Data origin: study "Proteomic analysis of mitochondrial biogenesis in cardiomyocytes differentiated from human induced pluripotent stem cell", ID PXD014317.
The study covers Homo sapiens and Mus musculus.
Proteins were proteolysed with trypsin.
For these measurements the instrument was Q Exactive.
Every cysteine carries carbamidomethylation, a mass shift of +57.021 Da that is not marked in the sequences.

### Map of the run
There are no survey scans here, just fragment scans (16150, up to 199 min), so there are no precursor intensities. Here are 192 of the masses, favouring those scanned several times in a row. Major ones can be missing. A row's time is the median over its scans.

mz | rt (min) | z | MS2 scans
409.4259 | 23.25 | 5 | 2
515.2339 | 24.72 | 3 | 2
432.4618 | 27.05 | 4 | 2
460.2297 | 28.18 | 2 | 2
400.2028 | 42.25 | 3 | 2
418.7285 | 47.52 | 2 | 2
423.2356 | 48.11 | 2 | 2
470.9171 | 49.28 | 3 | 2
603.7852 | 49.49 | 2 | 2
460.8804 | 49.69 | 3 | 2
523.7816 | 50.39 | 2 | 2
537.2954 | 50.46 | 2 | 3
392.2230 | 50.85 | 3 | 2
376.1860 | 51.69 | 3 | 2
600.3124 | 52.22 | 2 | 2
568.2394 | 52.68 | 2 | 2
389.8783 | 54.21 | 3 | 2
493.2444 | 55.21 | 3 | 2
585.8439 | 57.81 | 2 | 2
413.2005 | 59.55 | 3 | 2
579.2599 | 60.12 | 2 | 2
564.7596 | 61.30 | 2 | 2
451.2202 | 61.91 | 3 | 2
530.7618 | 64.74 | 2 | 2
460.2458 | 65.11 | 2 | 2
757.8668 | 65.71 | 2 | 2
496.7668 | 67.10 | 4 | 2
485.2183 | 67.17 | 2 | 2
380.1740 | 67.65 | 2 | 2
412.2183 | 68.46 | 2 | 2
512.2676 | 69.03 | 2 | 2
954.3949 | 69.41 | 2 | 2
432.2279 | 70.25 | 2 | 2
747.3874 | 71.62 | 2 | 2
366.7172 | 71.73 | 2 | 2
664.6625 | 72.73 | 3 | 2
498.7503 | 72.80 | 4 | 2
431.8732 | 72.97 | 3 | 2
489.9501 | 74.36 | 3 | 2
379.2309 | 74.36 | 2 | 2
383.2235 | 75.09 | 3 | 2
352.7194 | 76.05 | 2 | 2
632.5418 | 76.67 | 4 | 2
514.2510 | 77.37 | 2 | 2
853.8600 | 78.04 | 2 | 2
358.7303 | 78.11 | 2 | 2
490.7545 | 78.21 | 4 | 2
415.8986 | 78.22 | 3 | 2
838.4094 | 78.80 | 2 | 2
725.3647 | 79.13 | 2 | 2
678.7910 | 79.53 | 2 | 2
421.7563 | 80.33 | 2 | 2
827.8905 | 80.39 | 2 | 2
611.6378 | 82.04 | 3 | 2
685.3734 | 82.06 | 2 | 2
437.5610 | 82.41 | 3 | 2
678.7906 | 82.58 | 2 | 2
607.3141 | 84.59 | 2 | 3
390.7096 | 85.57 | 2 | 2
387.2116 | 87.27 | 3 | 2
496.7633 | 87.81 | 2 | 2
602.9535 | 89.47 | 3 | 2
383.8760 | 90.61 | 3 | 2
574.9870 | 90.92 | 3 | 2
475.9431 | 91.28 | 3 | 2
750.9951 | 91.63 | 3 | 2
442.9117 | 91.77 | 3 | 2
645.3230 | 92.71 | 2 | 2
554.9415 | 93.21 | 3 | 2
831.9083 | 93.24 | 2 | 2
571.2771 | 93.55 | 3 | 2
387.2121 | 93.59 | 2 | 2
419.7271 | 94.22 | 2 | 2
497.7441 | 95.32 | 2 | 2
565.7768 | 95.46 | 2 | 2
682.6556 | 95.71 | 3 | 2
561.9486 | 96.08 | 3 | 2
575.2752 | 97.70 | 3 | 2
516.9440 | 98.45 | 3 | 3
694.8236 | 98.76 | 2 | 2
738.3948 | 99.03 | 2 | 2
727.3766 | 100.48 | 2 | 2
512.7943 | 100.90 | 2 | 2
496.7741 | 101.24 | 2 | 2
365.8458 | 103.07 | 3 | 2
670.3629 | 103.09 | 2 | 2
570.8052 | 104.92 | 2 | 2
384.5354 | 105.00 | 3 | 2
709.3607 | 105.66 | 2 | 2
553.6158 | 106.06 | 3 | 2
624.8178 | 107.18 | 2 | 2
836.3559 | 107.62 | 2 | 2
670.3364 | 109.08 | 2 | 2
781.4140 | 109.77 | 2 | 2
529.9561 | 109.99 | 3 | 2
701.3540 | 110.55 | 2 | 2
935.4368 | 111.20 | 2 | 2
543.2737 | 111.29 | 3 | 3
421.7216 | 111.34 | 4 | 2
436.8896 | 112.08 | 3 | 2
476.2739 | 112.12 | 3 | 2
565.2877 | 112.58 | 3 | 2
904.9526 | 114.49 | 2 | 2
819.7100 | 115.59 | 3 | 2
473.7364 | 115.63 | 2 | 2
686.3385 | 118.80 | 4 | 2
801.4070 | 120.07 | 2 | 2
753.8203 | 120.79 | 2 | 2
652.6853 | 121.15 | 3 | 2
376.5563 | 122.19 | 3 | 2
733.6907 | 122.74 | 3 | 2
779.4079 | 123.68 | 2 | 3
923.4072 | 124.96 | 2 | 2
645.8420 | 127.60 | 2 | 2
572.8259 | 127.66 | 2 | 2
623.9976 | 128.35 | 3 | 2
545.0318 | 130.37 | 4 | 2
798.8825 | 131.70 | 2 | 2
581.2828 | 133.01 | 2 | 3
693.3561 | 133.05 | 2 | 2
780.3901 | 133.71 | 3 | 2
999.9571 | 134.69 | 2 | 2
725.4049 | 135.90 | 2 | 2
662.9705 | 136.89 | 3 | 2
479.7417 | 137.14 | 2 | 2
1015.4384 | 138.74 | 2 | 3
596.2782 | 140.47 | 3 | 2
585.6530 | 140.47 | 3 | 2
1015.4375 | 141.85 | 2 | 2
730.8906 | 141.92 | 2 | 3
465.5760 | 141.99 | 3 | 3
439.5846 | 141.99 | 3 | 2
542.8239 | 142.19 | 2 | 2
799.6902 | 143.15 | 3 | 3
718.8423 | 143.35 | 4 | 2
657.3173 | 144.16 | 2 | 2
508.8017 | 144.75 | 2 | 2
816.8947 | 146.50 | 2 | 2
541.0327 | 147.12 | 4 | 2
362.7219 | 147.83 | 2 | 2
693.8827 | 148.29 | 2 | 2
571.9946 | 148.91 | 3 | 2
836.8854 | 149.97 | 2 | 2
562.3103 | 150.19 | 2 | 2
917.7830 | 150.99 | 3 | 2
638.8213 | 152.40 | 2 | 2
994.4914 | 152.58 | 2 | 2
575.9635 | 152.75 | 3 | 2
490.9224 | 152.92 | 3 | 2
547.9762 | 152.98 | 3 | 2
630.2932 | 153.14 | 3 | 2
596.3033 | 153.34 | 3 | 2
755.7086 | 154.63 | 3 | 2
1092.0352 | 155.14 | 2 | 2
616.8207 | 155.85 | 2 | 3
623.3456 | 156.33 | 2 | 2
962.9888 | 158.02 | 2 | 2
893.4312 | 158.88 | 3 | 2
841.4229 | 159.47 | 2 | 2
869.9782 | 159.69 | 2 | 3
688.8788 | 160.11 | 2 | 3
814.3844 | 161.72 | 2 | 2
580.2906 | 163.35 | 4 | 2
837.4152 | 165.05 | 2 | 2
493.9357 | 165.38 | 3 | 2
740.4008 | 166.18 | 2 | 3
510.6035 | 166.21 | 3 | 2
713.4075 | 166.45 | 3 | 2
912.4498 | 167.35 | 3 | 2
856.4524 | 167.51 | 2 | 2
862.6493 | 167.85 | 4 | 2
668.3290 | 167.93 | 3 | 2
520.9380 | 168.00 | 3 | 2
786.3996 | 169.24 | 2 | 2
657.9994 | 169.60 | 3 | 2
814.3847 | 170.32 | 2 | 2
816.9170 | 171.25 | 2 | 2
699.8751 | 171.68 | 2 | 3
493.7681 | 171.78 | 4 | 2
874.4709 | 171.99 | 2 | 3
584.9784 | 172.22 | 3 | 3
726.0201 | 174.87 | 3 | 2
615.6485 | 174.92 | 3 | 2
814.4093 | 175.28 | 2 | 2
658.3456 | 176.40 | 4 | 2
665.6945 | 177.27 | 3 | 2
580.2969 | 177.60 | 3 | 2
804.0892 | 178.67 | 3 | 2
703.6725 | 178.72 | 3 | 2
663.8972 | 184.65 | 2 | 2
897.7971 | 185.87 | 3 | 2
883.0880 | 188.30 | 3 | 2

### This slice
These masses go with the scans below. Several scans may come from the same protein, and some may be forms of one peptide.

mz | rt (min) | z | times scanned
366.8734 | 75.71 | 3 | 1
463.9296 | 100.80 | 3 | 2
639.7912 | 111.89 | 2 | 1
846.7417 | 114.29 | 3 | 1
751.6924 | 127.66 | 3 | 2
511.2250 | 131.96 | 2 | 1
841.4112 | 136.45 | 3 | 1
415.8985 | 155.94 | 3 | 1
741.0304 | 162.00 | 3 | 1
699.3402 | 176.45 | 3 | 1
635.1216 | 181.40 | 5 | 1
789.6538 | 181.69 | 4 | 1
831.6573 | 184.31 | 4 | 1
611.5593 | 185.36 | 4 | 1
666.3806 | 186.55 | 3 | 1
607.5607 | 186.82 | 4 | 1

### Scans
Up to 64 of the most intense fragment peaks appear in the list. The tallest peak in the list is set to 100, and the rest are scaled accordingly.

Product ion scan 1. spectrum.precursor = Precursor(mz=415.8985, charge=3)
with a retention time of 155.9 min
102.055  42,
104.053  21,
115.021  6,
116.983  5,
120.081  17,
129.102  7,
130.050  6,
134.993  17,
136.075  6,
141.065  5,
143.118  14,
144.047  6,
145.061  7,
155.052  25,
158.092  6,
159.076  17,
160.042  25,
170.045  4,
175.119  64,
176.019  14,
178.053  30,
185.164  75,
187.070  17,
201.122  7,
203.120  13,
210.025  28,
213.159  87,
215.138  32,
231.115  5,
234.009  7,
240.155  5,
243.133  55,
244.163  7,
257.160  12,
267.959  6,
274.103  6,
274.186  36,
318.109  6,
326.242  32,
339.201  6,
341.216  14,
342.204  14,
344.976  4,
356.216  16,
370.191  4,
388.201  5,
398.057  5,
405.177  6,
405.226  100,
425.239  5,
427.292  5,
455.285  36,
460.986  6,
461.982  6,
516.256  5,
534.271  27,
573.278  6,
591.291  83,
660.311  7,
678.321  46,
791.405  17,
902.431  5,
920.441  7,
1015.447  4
Peak labels: 175.119 -> y1 +R; 274.186 -> y2 +V; 405.226 -> y3 +M; 203.120 -> y3++; 534.271 -> y4 +E; 591.291 -> y5 +G; 678.321 -> y6 +S; 791.405 -> y7 +L; 920.441 -> y8 +E; 213.159 -> b2 +LV; 326.242 -> b3 +L; 455.285 -> b4 +E; 158.092 -> y1-NH3; 257.160 -> y2-NH3; 388.201 -> y3-NH3; 516.256 -> y4-H2O; 573.278 -> y5-H2O; 660.311 -> y6-H2O; 902.431 -> y8-H2O; 185.164 -> a2; 427.292 -> a4; 145.061 -> internal-SG; 159.076 -> internal-GE-CO; 187.070 -> internal-GE; 201.122 -> internal-LS; 215.138 -> internal-LE-CO; 231.115 -> internal-MV; 243.133 -> internal-LE; 274.103 -> internal-SGE; 318.109 -> internal-GEM; 342.204 -> internal-VLE; 356.216 -> internal-LEL; 102.055 -> immonium E; 104.053 -> immonium M
Sequence: LVLELSGEMVR (very high, 99%)

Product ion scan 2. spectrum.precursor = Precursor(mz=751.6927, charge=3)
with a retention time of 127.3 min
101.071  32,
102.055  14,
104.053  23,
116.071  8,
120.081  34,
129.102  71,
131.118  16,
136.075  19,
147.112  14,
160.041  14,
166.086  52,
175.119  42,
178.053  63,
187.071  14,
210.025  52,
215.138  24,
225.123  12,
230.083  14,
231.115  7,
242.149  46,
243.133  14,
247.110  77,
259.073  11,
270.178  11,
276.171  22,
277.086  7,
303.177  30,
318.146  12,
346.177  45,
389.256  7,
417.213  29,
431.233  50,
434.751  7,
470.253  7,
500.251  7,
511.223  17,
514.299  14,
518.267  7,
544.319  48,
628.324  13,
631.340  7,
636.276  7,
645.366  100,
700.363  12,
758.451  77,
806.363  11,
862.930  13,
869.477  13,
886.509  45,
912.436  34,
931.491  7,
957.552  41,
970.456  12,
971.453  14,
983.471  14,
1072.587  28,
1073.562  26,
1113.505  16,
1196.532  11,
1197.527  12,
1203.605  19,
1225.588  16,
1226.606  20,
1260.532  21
Peak labels: 175.119 -> y1 +R; 303.177 -> y2 +Q; 431.233 -> y3 +Q; 544.319 -> y4 +L; 645.366 -> y5 +T; 758.451 -> y6 +L; 886.509 -> y7 +Q; 957.552 -> y8 +A; 1072.587 -> y9 +D; 1203.605 -> y10 +M; 247.110 -> b2 +VM(ox); 346.177 -> b3 +V; 417.213 -> b4 +A; 518.267 -> b5 +T; 869.477 -> y7-NH3; 434.751 -> y7-H2O++; 500.251 -> b5-H2O; 187.071 -> internal-DA; 215.138 -> internal-LT; 242.149 -> internal-QL; 259.073 -> internal-EM(ox)-H2O; 277.086 -> internal-EM(ox); 318.146 -> internal-M(ox)VA; 101.071 -> immonium Q; 102.055 -> immonium E; 104.053 -> immonium M
Sequence: VM(ox)VATQQEM(ox)MDAQLTLQQR (high, 90%) / VM(ox)VATQQEMM(ox)DAQLTLQQR (very low, 10%)

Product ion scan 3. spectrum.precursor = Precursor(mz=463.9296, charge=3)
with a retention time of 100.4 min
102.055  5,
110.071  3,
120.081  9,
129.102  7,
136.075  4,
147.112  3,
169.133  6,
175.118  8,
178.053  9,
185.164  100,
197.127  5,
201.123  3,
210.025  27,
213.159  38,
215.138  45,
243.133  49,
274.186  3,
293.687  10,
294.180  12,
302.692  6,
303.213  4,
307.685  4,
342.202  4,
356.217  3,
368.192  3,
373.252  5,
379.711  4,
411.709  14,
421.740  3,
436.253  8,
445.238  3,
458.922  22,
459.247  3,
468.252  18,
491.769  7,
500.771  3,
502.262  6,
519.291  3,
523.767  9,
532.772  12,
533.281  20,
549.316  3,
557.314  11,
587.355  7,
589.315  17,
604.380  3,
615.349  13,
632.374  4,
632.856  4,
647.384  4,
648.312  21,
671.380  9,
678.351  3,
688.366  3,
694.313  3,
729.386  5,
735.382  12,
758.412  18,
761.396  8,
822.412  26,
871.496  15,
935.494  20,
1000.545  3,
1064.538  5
Relative to scan 1, this peptide measures about 144.09 Da heavier. The peaks in common include scan 1's b2. Moved by the same mass: scan 1's y3 to 549.316 (y4 here), y5 to 735.382 (y6 here), y6 to 822.412 (y7 here), y7 to 935.494 (y8 here), y8 to 1064.538 (y9 here).
Peak labels: 147.112 -> y1 +K; 303.213 -> y2 +R; 549.316 -> y4 +M(ox)V; 735.382 -> y6 +GE; 368.192 -> y6++; 822.412 -> y7 +S; 411.709 -> y7++; 935.494 -> y8 +L; 468.252 -> y8++; 1064.538 -> y9 +E; 532.772 -> y9++; 589.315 -> y10++ +L; 213.159 -> b2 +LV; 129.102 -> y1-H2O; 671.380 -> y6-CH4SO; 758.412 -> y7-CH4SO; 379.711 -> y7-CH4SO++; 871.496 -> y8-CH4SO; 436.253 -> y8-CH4SO++; 459.247 -> y8-H2O++; 1000.545 -> y9-CH4SO; 500.771 -> y9-CH4SO++; 523.767 -> y9-H2O++; 557.314 -> y10-CH4SO++; 185.164 -> a2; 201.123 -> internal-LS; 215.138 -> internal-LE-CO; 243.133 -> internal-LE; 342.202 -> internal-VLE; 356.217 -> internal-LEL; 102.055 -> immonium E
Sequence: LVLELSGEM(ox)VRK (very high, 99%)

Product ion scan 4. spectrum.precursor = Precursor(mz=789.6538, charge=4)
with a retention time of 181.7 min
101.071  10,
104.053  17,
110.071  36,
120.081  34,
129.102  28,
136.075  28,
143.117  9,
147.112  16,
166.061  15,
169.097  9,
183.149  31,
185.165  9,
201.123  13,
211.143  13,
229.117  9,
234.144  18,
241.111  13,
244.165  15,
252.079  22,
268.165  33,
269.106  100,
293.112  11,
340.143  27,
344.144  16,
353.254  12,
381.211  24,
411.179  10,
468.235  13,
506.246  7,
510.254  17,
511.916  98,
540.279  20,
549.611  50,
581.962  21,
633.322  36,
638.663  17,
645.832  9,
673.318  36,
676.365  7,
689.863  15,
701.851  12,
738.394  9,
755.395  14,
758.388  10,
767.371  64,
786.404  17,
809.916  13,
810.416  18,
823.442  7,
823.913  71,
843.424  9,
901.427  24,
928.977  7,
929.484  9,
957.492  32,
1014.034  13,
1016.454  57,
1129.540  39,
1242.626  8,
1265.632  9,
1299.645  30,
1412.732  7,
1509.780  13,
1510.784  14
Peak labels: 147.112 -> y1 +K; 234.144 -> y2 +S; 381.211 -> y3 +F; 510.254 -> y4 +E; 673.318 -> y5 +Y; 786.404 -> y6 +I; 901.427 -> y7 +D; 1016.454 -> y8 +D; 1129.540 -> y9 +L; 1242.626 -> y10 +L; 1299.645 -> y11 +G; 1412.732 -> y12 +L; 1509.780 -> y13 +P; 755.395 -> y13++; 269.106 -> b2 +MH; 340.143 -> b3 +A; 411.179 -> b4 +A; 843.424 -> b7 +YIR; 645.832 -> b12++; 767.371 -> b14++ +QD; 511.916 -> b14+++; 823.913 -> b15++ +L; 549.611 -> b15+++; 581.962 -> b16+++ +P; 928.977 -> b17++ +L; 957.492 -> b18++ +G; 638.663 -> b18+++; 1014.034 -> b19++ +L; 129.102 -> y1-H2O; 241.111 -> a2; 183.149 -> internal-LP-CO; 201.123 -> internal-DL-CO; 211.143 -> internal-LP; 229.117 -> internal-DL; 268.165 -> internal-PLG; 293.112 -> internal-YE; 344.144 -> internal-LDD; 101.071 -> immonium Q; 104.053 -> immonium M; 110.071 -> immonium H; 120.081 -> immonium F; 136.075 -> immonium Y; 929.484 -> b17++ M+1; 1510.784 -> y13 M+1
Sequence: MHAAYIRPGGVHQDLPLGLLDDIYEFSK (very high, 99%)

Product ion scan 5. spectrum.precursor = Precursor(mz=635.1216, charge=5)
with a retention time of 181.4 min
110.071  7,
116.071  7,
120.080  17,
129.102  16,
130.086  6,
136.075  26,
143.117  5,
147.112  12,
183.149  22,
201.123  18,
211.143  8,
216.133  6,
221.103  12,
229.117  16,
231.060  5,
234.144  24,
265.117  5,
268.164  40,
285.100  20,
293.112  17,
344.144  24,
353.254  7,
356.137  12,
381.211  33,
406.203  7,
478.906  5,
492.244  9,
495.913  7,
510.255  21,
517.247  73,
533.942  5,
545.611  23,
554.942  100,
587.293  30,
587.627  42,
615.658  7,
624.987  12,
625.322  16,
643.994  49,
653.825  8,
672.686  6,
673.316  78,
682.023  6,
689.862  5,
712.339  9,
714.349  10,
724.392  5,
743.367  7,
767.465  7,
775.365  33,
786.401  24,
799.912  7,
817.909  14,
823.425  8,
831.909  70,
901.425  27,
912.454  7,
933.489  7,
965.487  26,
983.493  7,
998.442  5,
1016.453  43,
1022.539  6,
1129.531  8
Against scan 4, the neutral mass is about 15.99 Da heavier. The peaks in common include that scan's y2, y3, y4, y5, y6, y7, y8 and y9. Moved by the same mass, divided by the ion's charge: scan 4's b3 to 356.137, b12++ to 653.825, b14++ to 775.365, b14+++ to 517.247, b15++ to 831.909.
Peak labels: 147.112 -> y1 +K; 234.144 -> y2 +S; 381.211 -> y3 +F; 510.255 -> y4 +E; 673.316 -> y5 +Y; 786.401 -> y6 +I; 901.425 -> y7 +D; 1016.453 -> y8 +D; 1129.531 -> y9 +L; 285.100 -> b2 +M(ox)H; 356.137 -> b3 +A; 653.825 -> b12++; 478.906 -> b13+++ +Q; 775.365 -> b14++ +D; 517.247 -> b14+++; 831.909 -> b15++ +L; 554.942 -> b15+++; 587.293 -> b16+++ +P; 624.987 -> b17+++ +L; 965.487 -> b18++ +G; 643.994 -> b18+++; 129.102 -> y1-H2O; 130.086 -> y1-NH3; 216.133 -> y2-H2O; 492.244 -> y4-H2O; 998.442 -> y8-H2O; 221.103 -> b2-CH4SO; 183.149 -> internal-LP-CO; 201.123 -> internal-DL-CO; 211.143 -> internal-LP; 229.117 -> internal-DL; 231.060 -> internal-DD; 265.117 -> internal-YE-CO; 268.164 -> internal-PLG; 293.112 -> internal-YE; 344.144 -> internal-LDD; 110.071 -> immonium H; 120.080 -> immonium F; 136.075 -> immonium Y; 587.627 -> b16+++ M+1; 625.322 -> b17+++ M+1
Sequence: M(ox)HAAYIRPGGVHQDLPLGLLDDIYEFSK (very high, 99%)

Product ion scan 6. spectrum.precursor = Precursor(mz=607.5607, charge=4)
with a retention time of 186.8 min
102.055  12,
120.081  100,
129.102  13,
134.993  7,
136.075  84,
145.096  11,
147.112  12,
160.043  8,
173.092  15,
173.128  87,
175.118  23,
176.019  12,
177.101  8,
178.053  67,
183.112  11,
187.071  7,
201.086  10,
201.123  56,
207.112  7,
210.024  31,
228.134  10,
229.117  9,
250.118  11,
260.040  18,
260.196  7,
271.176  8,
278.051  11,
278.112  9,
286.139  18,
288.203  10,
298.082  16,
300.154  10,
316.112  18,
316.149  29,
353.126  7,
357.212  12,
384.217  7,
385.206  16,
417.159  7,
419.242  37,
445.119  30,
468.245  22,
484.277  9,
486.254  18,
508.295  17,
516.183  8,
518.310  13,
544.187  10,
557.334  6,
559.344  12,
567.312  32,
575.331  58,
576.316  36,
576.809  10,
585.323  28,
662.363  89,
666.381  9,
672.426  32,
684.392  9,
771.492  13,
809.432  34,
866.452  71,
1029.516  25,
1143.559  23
Peak labels: 175.118 -> y1 +R; 288.203 -> y2 +L; 419.242 -> y3 +M; 518.310 -> y4 +V; 575.331 -> y5 +G; 662.363 -> y6 +S; 809.432 -> y7 +F; 866.452 -> y8 +G; 1029.516 -> y9 +Y; 1143.559 -> y10 +N; 201.123 -> b2 +TV; 316.149 -> b3 +D; 486.254 -> b5 +IG; 585.323 -> b6 +V; 684.392 -> b7 +V; 271.176 -> y2-NH3; 183.112 -> b2-H2O; 468.245 -> b5-H2O; 567.312 -> b6-H2O; 666.381 -> b7-H2O; 173.128 -> a2; 145.096 -> internal-TA-CO; 173.092 -> internal-TA; 187.071 -> internal-DA; 201.086 -> internal-AE; 228.134 -> internal-LN; 229.117 -> internal-DI; 250.118 -> internal-NY-CO; 278.112 -> internal-NY; 286.139 -> internal-DIG; 300.154 -> internal-DAL; 316.112 -> internal-AED; 357.212 -> internal-GVVT; 385.206 -> internal-VDIG; 417.159 -> internal-TAED; 102.055 -> immonium E; 120.081 -> immonium F; 136.075 -> immonium Y
Sequence: TVDIGVVTAEDALNYGFSGVMLR (very high, 99%)

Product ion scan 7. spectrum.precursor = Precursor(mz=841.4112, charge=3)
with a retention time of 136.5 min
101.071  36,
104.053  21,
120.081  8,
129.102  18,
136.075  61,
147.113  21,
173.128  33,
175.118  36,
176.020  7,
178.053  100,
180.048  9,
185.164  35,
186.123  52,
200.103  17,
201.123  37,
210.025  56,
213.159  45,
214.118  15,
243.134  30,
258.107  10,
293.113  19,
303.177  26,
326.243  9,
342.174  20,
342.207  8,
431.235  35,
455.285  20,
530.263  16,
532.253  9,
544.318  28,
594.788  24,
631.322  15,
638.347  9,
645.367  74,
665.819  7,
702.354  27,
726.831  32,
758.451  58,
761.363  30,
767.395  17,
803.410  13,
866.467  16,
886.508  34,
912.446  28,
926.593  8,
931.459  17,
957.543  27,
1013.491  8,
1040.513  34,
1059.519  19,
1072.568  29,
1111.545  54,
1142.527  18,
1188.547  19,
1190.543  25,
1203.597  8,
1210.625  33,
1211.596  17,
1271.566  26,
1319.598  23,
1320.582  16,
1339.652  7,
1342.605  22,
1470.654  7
Against scan 2, the neutral mass is about 269.16 Da heavier. The peaks in common include scan 2's y3, y4, y5, y6, y7, y8, y9 and y10.
Peak labels: 175.118 -> y1 +R; 303.177 -> y2 +Q; 431.235 -> y3 +Q; 544.318 -> y4 +L; 645.367 -> y5 +T; 758.451 -> y6 +L; 886.508 -> y7 +Q; 957.543 -> y8 +A; 1072.568 -> y9 +D; 1203.597 -> y10 +M; 532.253 -> b4; 631.322 -> b5 +V; 702.354 -> b6 +A; 803.410 -> b7 +T; 931.459 -> b8 +Q; 1059.519 -> b9 +Q; 530.263 -> b9++; 1188.547 -> b10 +E; 594.788 -> b10++; 1319.598 -> b11 +M; 101.071 -> immonium Q; 104.053 -> immonium M
Sequence: ERVM(ox)VATQQEMMDAQLTLQQR (very high, 99%)
Probably mixed in: NVQAEEM(ox)VEFSSGLK/2 at m/z 842.40, with 147.113 -> y1; 214.118 -> b2; 342.174 -> b3; 638.347 -> y6; 767.395 -> y7; 1013.491 -> y9

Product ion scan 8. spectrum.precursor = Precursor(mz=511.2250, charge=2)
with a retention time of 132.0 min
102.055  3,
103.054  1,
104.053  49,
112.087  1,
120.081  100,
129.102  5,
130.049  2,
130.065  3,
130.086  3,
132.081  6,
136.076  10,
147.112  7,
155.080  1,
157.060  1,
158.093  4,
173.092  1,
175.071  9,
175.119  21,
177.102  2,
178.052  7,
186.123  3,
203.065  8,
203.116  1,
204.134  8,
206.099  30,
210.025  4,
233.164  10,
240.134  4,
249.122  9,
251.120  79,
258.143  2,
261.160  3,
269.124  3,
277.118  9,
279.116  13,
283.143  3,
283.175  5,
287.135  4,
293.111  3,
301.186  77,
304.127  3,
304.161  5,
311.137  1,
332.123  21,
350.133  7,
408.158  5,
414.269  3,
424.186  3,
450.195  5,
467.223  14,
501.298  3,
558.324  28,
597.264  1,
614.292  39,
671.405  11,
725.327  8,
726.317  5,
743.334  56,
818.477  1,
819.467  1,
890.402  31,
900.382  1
Peak labels: 175.119 -> y1 +R; 304.161 -> y2 +E; 467.223 -> y3 +Y; 614.292 -> y4 +F; 743.334 -> y5 +E; 890.402 -> y6 +F; 279.116 -> b2 +MF; 408.158 -> b3 +E; 158.093 -> y1-NH3; 287.135 -> y2-NH3; 450.195 -> y3-NH3; 597.264 -> y4-NH3; 725.327 -> y5-H2O; 251.120 -> a2; 249.122 -> internal-FE-CO; 277.118 -> internal-FE; 283.143 -> internal-FY-CO; 293.111 -> internal-YE; 311.137 -> internal-FY; 424.186 -> internal-FEF; 102.055 -> immonium E; 104.053 -> immonium M; 112.087 -> immonium R-NH3; 120.081 -> immonium F; 136.076 -> immonium Y
Sequence: MFEFYER (very high, 99%)
Probably mixed in: DSFLGSIPGK/2 at m/z 510.77, with 147.112 -> y1; 203.065 -> b2; 204.134 -> y2; 301.186 -> y3; 350.133 -> b3; 414.269 -> y4; 501.298 -> y5; 558.324 -> y6; 671.405 -> y7; 818.477 -> y8

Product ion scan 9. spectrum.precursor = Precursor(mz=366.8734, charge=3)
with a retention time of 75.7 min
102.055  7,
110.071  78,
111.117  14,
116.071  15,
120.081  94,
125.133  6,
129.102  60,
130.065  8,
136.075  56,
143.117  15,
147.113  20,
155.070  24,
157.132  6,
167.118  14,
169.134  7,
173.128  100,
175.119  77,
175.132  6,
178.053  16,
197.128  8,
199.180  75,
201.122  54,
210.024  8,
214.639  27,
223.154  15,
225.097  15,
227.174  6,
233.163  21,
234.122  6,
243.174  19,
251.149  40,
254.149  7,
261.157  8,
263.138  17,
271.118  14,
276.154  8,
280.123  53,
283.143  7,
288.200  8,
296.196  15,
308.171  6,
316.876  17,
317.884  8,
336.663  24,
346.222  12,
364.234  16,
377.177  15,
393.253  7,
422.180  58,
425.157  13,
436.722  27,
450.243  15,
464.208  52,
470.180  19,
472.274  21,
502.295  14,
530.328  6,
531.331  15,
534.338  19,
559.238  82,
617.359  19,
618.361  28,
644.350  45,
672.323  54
Peak labels: 175.119 -> y1 +R; 422.180 -> y3 +SC; 559.238 -> y4 +H; 280.123 -> y4++; 672.323 -> y5 +I; 336.663 -> y5++; 436.722 -> y7++ +SI; 227.174 -> b2 +LI; 271.118 -> y4-H2O++; 296.196 -> b3-H2O; 199.180 -> a2; 364.234 -> internal-IIH; 110.071 -> immonium H
Sequence: LISIIHSCR (very high, 99%)

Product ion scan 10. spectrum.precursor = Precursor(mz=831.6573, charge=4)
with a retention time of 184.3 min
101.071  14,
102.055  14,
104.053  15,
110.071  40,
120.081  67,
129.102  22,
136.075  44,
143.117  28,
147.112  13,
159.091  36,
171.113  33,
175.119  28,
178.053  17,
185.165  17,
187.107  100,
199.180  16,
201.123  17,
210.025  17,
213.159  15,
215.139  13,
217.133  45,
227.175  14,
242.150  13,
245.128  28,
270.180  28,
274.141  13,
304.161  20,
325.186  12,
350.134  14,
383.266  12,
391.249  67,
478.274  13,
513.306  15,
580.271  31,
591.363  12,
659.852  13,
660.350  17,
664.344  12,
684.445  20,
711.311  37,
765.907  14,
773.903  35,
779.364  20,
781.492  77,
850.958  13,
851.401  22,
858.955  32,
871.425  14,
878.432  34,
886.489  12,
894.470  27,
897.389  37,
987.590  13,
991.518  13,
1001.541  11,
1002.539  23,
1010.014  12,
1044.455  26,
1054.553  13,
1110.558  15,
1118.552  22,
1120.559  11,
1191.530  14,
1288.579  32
Peak labels: 175.119 -> y1 +R; 304.161 -> y2 +E; 580.271 -> y4 +FE; 711.311 -> y5 +M; 897.389 -> y6 +W; 1044.455 -> y7 +F; 1191.530 -> y8 +F; 1288.579 -> y9 +P; 227.175 -> b2 +IL; 478.274 -> b4 +NH; 591.363 -> b5 +I; 659.852 -> b12++; 773.903 -> b14++ +LD; 858.955 -> b16++ +IG; 894.470 -> b17++ +A; 1010.014 -> b19-NH3++; 199.180 -> a2; 242.150 -> internal-IGA; 102.055 -> immonium E; 104.053 -> immonium M; 110.071 -> immonium H; 120.081 -> immonium F; 159.091 -> immonium W; 660.350 -> b12++ M+1
Sequence: ILNHIM(ox)AVTTHALDIGAM(ox)TPFFWMFEER (very high, 99%)

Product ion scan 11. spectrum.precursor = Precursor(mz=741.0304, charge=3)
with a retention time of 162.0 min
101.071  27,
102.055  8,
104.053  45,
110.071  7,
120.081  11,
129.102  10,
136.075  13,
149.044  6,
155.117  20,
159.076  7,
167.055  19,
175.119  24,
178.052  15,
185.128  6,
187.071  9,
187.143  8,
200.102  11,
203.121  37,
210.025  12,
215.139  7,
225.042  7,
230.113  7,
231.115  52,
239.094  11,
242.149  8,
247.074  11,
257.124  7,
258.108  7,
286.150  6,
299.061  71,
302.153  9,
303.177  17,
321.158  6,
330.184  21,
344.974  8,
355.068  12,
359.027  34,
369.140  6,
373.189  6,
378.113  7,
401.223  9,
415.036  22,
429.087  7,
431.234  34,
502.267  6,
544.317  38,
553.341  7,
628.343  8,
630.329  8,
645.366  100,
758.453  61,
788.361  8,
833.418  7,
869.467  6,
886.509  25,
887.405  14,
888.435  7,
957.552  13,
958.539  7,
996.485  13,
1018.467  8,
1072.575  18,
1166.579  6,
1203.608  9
Relative to scan 2, this peptide measures about 31.99 Da lighter. The peaks in common include scan 2's y3, y4, y5, y6, y7, y8, y9 and y10.
Peak labels: 175.119 -> y1 +R; 303.177 -> y2 +Q; 431.234 -> y3 +Q; 544.317 -> y4 +L; 645.366 -> y5 +T; 758.453 -> y6 +L; 886.509 -> y7 +Q; 957.552 -> y8 +A; 1072.575 -> y9 +D; 1203.608 -> y10 +M; 231.115 -> b2 +VM; 330.184 -> b3 +V; 401.223 -> b4 +A; 502.267 -> b5 +T; 630.329 -> b6 +Q; 1018.467 -> b9 +QEM; 286.150 -> y2-NH3; 628.343 -> y5-NH3; 203.121 -> a2; 159.076 -> internal-DA-CO; 187.071 -> internal-DA; 187.143 -> internal-LT-CO; 200.102 -> internal-AQ; 215.139 -> internal-LT; 230.113 -> internal-TQ; 242.149 -> internal-QL; 247.074 -> internal-MD; 257.124 -> internal-QQ; 258.108 -> internal-QE; 302.153 -> internal-MVA; 378.113 -> internal-MMD; 101.071 -> immonium Q; 102.055 -> immonium E; 104.053 -> immonium M
Sequence: VMVATQQEMMDAQLTLQQR (very high, 99%)

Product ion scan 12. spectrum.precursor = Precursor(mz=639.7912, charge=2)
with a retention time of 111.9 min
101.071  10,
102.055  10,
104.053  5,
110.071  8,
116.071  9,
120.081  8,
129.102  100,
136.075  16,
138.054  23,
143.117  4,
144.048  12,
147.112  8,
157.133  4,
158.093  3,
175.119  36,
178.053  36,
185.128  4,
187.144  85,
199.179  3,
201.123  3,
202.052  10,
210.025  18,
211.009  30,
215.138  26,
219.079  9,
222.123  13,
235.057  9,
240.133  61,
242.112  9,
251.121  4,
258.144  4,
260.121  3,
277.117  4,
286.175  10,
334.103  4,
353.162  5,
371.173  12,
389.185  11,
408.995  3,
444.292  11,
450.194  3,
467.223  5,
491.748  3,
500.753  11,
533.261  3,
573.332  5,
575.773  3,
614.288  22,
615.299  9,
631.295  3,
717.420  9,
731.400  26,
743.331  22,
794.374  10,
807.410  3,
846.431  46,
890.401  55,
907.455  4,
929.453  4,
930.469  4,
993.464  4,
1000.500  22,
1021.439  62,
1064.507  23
Compared with scan 8, the neutral mass is about 257.13 Da heavier. Recurring here: that scan's y1, y3, y4, y5 and y6.
Peak labels: 175.119 -> y1 +R; 467.223 -> y3 +YE; 614.288 -> y4 +F; 743.331 -> y5 +E; 890.401 -> y6 +F; 1021.439 -> y7 +M; 258.144 -> b2 +EK; 389.185 -> b3 +M; 158.093 -> y1-NH3; 450.194 -> y3-NH3; 240.133 -> b2-H2O; 371.173 -> b3-H2O; 102.055 -> a1; 104.053 -> immonium M; 120.081 -> immonium F; 136.075 -> immonium Y
Sequence: EKMFEFYER (very high, 99%)

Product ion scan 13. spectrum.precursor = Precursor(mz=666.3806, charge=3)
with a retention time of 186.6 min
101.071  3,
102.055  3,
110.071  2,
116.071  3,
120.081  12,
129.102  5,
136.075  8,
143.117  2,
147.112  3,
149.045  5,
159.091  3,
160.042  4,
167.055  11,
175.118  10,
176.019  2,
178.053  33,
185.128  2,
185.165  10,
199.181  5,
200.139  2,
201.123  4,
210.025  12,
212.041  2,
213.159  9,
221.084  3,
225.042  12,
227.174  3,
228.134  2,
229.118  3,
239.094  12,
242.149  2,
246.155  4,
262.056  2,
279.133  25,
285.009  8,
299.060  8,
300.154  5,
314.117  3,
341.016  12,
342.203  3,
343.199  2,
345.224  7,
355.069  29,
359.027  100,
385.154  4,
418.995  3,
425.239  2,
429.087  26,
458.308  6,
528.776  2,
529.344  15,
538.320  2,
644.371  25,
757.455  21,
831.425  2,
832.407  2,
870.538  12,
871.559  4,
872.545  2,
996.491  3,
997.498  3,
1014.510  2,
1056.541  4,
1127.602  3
Peak labels: 175.118 -> y1 +R; 246.155 -> y2 +A; 345.224 -> y3 +V; 458.308 -> y4 +L; 529.344 -> y5 +A; 644.371 -> y6 +D; 757.455 -> y7 +L; 870.538 -> y8 +L; 213.159 -> b2 +LV; 342.203 -> b3 +E; 1014.510 -> b10; 425.239 -> b4-H2O; 538.320 -> b5-H2O; 996.491 -> b10-H2O; 185.165 -> a2; 300.154 -> internal-LDA; 343.199 -> internal-TLQ; 101.071 -> immonium Q; 102.055 -> immonium E; 997.498 -> b10-H2O M+1
Sequence: LVETLQADSGLLLDALVAR (very high, 99%)

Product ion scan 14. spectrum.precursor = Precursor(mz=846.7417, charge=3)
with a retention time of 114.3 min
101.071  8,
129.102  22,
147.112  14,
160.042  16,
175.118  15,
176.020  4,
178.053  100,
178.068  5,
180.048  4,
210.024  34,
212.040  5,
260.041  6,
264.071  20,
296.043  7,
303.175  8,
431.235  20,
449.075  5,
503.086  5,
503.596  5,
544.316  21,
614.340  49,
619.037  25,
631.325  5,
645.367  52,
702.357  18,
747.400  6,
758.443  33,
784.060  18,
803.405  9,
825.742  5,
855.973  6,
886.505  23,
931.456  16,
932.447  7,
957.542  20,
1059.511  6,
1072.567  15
Peak labels: 175.118 -> y1 +R; 303.175 -> y2 +Q; 431.235 -> y3 +Q; 544.316 -> y4 +L; 645.367 -> y5 +T; 758.443 -> y6 +L; 886.505 -> y7 +Q; 957.542 -> y8 +A; 1072.567 -> y9 +D; 631.325 -> b5; 702.357 -> b6 +A; 803.405 -> b7 +T; 931.456 -> b8 +Q; 1059.511 -> b9 +Q; 101.071 -> immonium Q
Sequence: ERVM(ox)VATQQEMM(ox)DAQLTLQQR (low, 50%) / ERVM(ox)VATQQEM(ox)MDAQLTLQQR (low, 50%)

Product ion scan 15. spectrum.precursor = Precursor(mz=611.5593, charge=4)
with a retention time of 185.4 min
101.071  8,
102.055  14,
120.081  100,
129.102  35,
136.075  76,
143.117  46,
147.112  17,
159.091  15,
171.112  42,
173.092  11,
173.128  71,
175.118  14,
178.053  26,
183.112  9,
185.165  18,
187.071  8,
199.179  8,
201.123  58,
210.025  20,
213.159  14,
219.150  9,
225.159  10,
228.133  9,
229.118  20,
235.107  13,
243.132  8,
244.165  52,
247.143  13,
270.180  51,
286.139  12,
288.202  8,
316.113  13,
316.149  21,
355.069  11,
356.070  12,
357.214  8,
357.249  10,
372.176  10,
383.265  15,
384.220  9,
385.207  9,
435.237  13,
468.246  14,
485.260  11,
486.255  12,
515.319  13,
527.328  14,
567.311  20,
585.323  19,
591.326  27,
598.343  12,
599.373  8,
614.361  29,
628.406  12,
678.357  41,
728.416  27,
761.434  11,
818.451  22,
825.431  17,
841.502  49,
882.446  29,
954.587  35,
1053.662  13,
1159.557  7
Compared with scan 6, the neutral mass is about 15.99 Da heavier. Shared peaks include scan 6's b2, b3, b5, b6, y1 and y2. Shifted by that mass: that scan's y3 to 435.237, y5 to 591.326, y6 to 678.357, y7 to 825.431, y8 to 882.446.
Peak labels: 175.118 -> y1 +R; 288.202 -> y2 +L; 435.237 -> y3 +M(ox); 591.326 -> y5 +GV; 678.357 -> y6 +S; 825.431 -> y7 +F; 882.446 -> y8 +G; 1159.557 -> y10 +NY; 201.123 -> b2 +TV; 316.149 -> b3 +D; 486.255 -> b5 +IG; 585.323 -> b6 +V; 527.328 -> y5-CH4SO; 614.361 -> y6-CH4SO; 761.434 -> y7-CH4SO; 818.451 -> y8-CH4SO; 183.112 -> b2-H2O; 468.246 -> b5-H2O; 567.311 -> b6-H2O; 173.128 -> a2; 173.092 -> internal-TA; 187.071 -> internal-DA; 228.133 -> internal-LN; 229.118 -> internal-DI; 235.107 -> internal-FS; 286.139 -> internal-DIG; 316.113 -> internal-AED; 357.214 -> internal-GVVT; 385.207 -> internal-VDIG; 102.055 -> immonium E; 120.081 -> immonium F; 136.075 -> immonium Y
Sequence: TVDIGVVTAEDALNYGFSGVM(ox)LR (very high, 99%)
Probably mixed in: GIVLLEELLPK/2 at m/z 612.38, with 147.112 -> y1; 171.112 -> b2; 244.165 -> y2; 270.180 -> b3; 357.249 -> y3; 383.265 -> b4; 599.373 -> y5; 728.416 -> y6; 841.502 -> y7; 954.587 -> y8

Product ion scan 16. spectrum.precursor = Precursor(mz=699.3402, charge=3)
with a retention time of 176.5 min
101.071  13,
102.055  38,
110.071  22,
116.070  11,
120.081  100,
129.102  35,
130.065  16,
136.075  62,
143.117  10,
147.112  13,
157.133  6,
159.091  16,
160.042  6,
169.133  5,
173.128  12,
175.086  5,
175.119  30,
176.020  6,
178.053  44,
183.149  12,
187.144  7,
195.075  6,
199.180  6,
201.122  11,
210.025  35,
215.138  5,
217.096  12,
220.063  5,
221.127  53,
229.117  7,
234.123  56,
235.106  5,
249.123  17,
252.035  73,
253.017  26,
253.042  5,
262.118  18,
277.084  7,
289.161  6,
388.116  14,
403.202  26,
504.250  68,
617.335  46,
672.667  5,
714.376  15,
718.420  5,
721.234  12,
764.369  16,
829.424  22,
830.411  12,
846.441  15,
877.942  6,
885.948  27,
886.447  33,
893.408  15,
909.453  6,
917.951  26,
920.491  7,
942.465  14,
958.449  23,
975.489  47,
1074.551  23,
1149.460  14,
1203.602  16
Peak labels: 175.119 -> y1 +R; 289.161 -> y2 +N; 403.202 -> y3 +N; 504.250 -> y4 +T; 617.335 -> y5 +L; 764.369 -> y6 +M(ox); 893.408 -> y7 +E; 917.951 -> y15++; 262.118 -> b2 +NF; 846.441 -> b7; 975.489 -> b8 +E; 1074.551 -> b9 +V; 1203.602 -> b10 +E; 885.948 -> y15-CH4SO++; 829.424 -> b7-NH3; 958.449 -> b8-NH3; 234.123 -> a2; 173.128 -> internal-SL-CO; 187.144 -> internal-LT-CO; 201.122 -> internal-SL; 215.138 -> internal-LT; 217.096 -> internal-FS-H2O; 229.117 -> internal-ID; 235.106 -> internal-FS; 277.084 -> internal-EM(ox); 102.055 -> immonium E; 120.081 -> immonium F; 886.447 -> y15-CH4SO++ M+1
Sequence: NFSLRIDEVEEM(ox)LTNNR (very high, 99%)

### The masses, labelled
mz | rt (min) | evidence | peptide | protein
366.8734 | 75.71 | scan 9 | LISIIHSCR | Esyt1
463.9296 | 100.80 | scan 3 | LVLELSGEM(ox)VRK | Ndufs2
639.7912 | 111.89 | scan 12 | EKMFEFYER | Ndufs2
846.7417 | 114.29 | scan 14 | ERVM(ox)VATQQEMM(ox)DAQLTLQQR (site uncertain) | Ndufb7
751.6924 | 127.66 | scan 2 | VM(ox)VATQQEM(ox)MDAQLTLQQR (site uncertain) | Ndufb7
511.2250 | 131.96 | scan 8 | MFEFYER | Ndufs2
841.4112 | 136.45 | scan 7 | ERVM(ox)VATQQEMMDAQLTLQQR | Ndufb7
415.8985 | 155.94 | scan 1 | LVLELSGEMVR | Ndufs2
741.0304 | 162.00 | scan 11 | VMVATQQEMMDAQLTLQQR | Ndufb7
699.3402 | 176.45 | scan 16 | NFSLRIDEVEEM(ox)LTNNR | Ndufs2
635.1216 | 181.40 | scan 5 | M(ox)HAAYIRPGGVHQDLPLGLLDDIYEFSK | Ndufs2
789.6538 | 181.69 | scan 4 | MHAAYIRPGGVHQDLPLGLLDDIYEFSK | Ndufs2
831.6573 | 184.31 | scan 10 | ILNHIM(ox)AVTTHALDIGAM(ox)TPFFWMFEER | Ndufs2
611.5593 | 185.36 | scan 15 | TVDIGVVTAEDALNYGFSGVM(ox)LR | Ndufs2
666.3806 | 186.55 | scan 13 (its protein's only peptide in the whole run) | LVETLQADSGLLLDALVAR | Nol3 (rests on one peptide)
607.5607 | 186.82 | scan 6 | TVDIGVVTAEDALNYGFSGVMLR | Ndufs2

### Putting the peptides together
- Scans 1, 3, 4, 5, 6, 8, 10, 12, 15 and 16: 8 peptides of NADH dehydrogenase [ubiquinone] iron-sulfur protein 2, mitochondrial (Ndufs2, Q91WD5). These scans cover residues 97-108, 180-216, 222-266 and 272-294 of its 463 residues.
- Scans 2, 7, 11 and 14: 2 peptides of NADH dehydrogenase [ubiquinone] 1 beta subcomplex subunit 7 (Ndufb7, Q9CR61). These scans cover residues 36-56 of its 137 residues.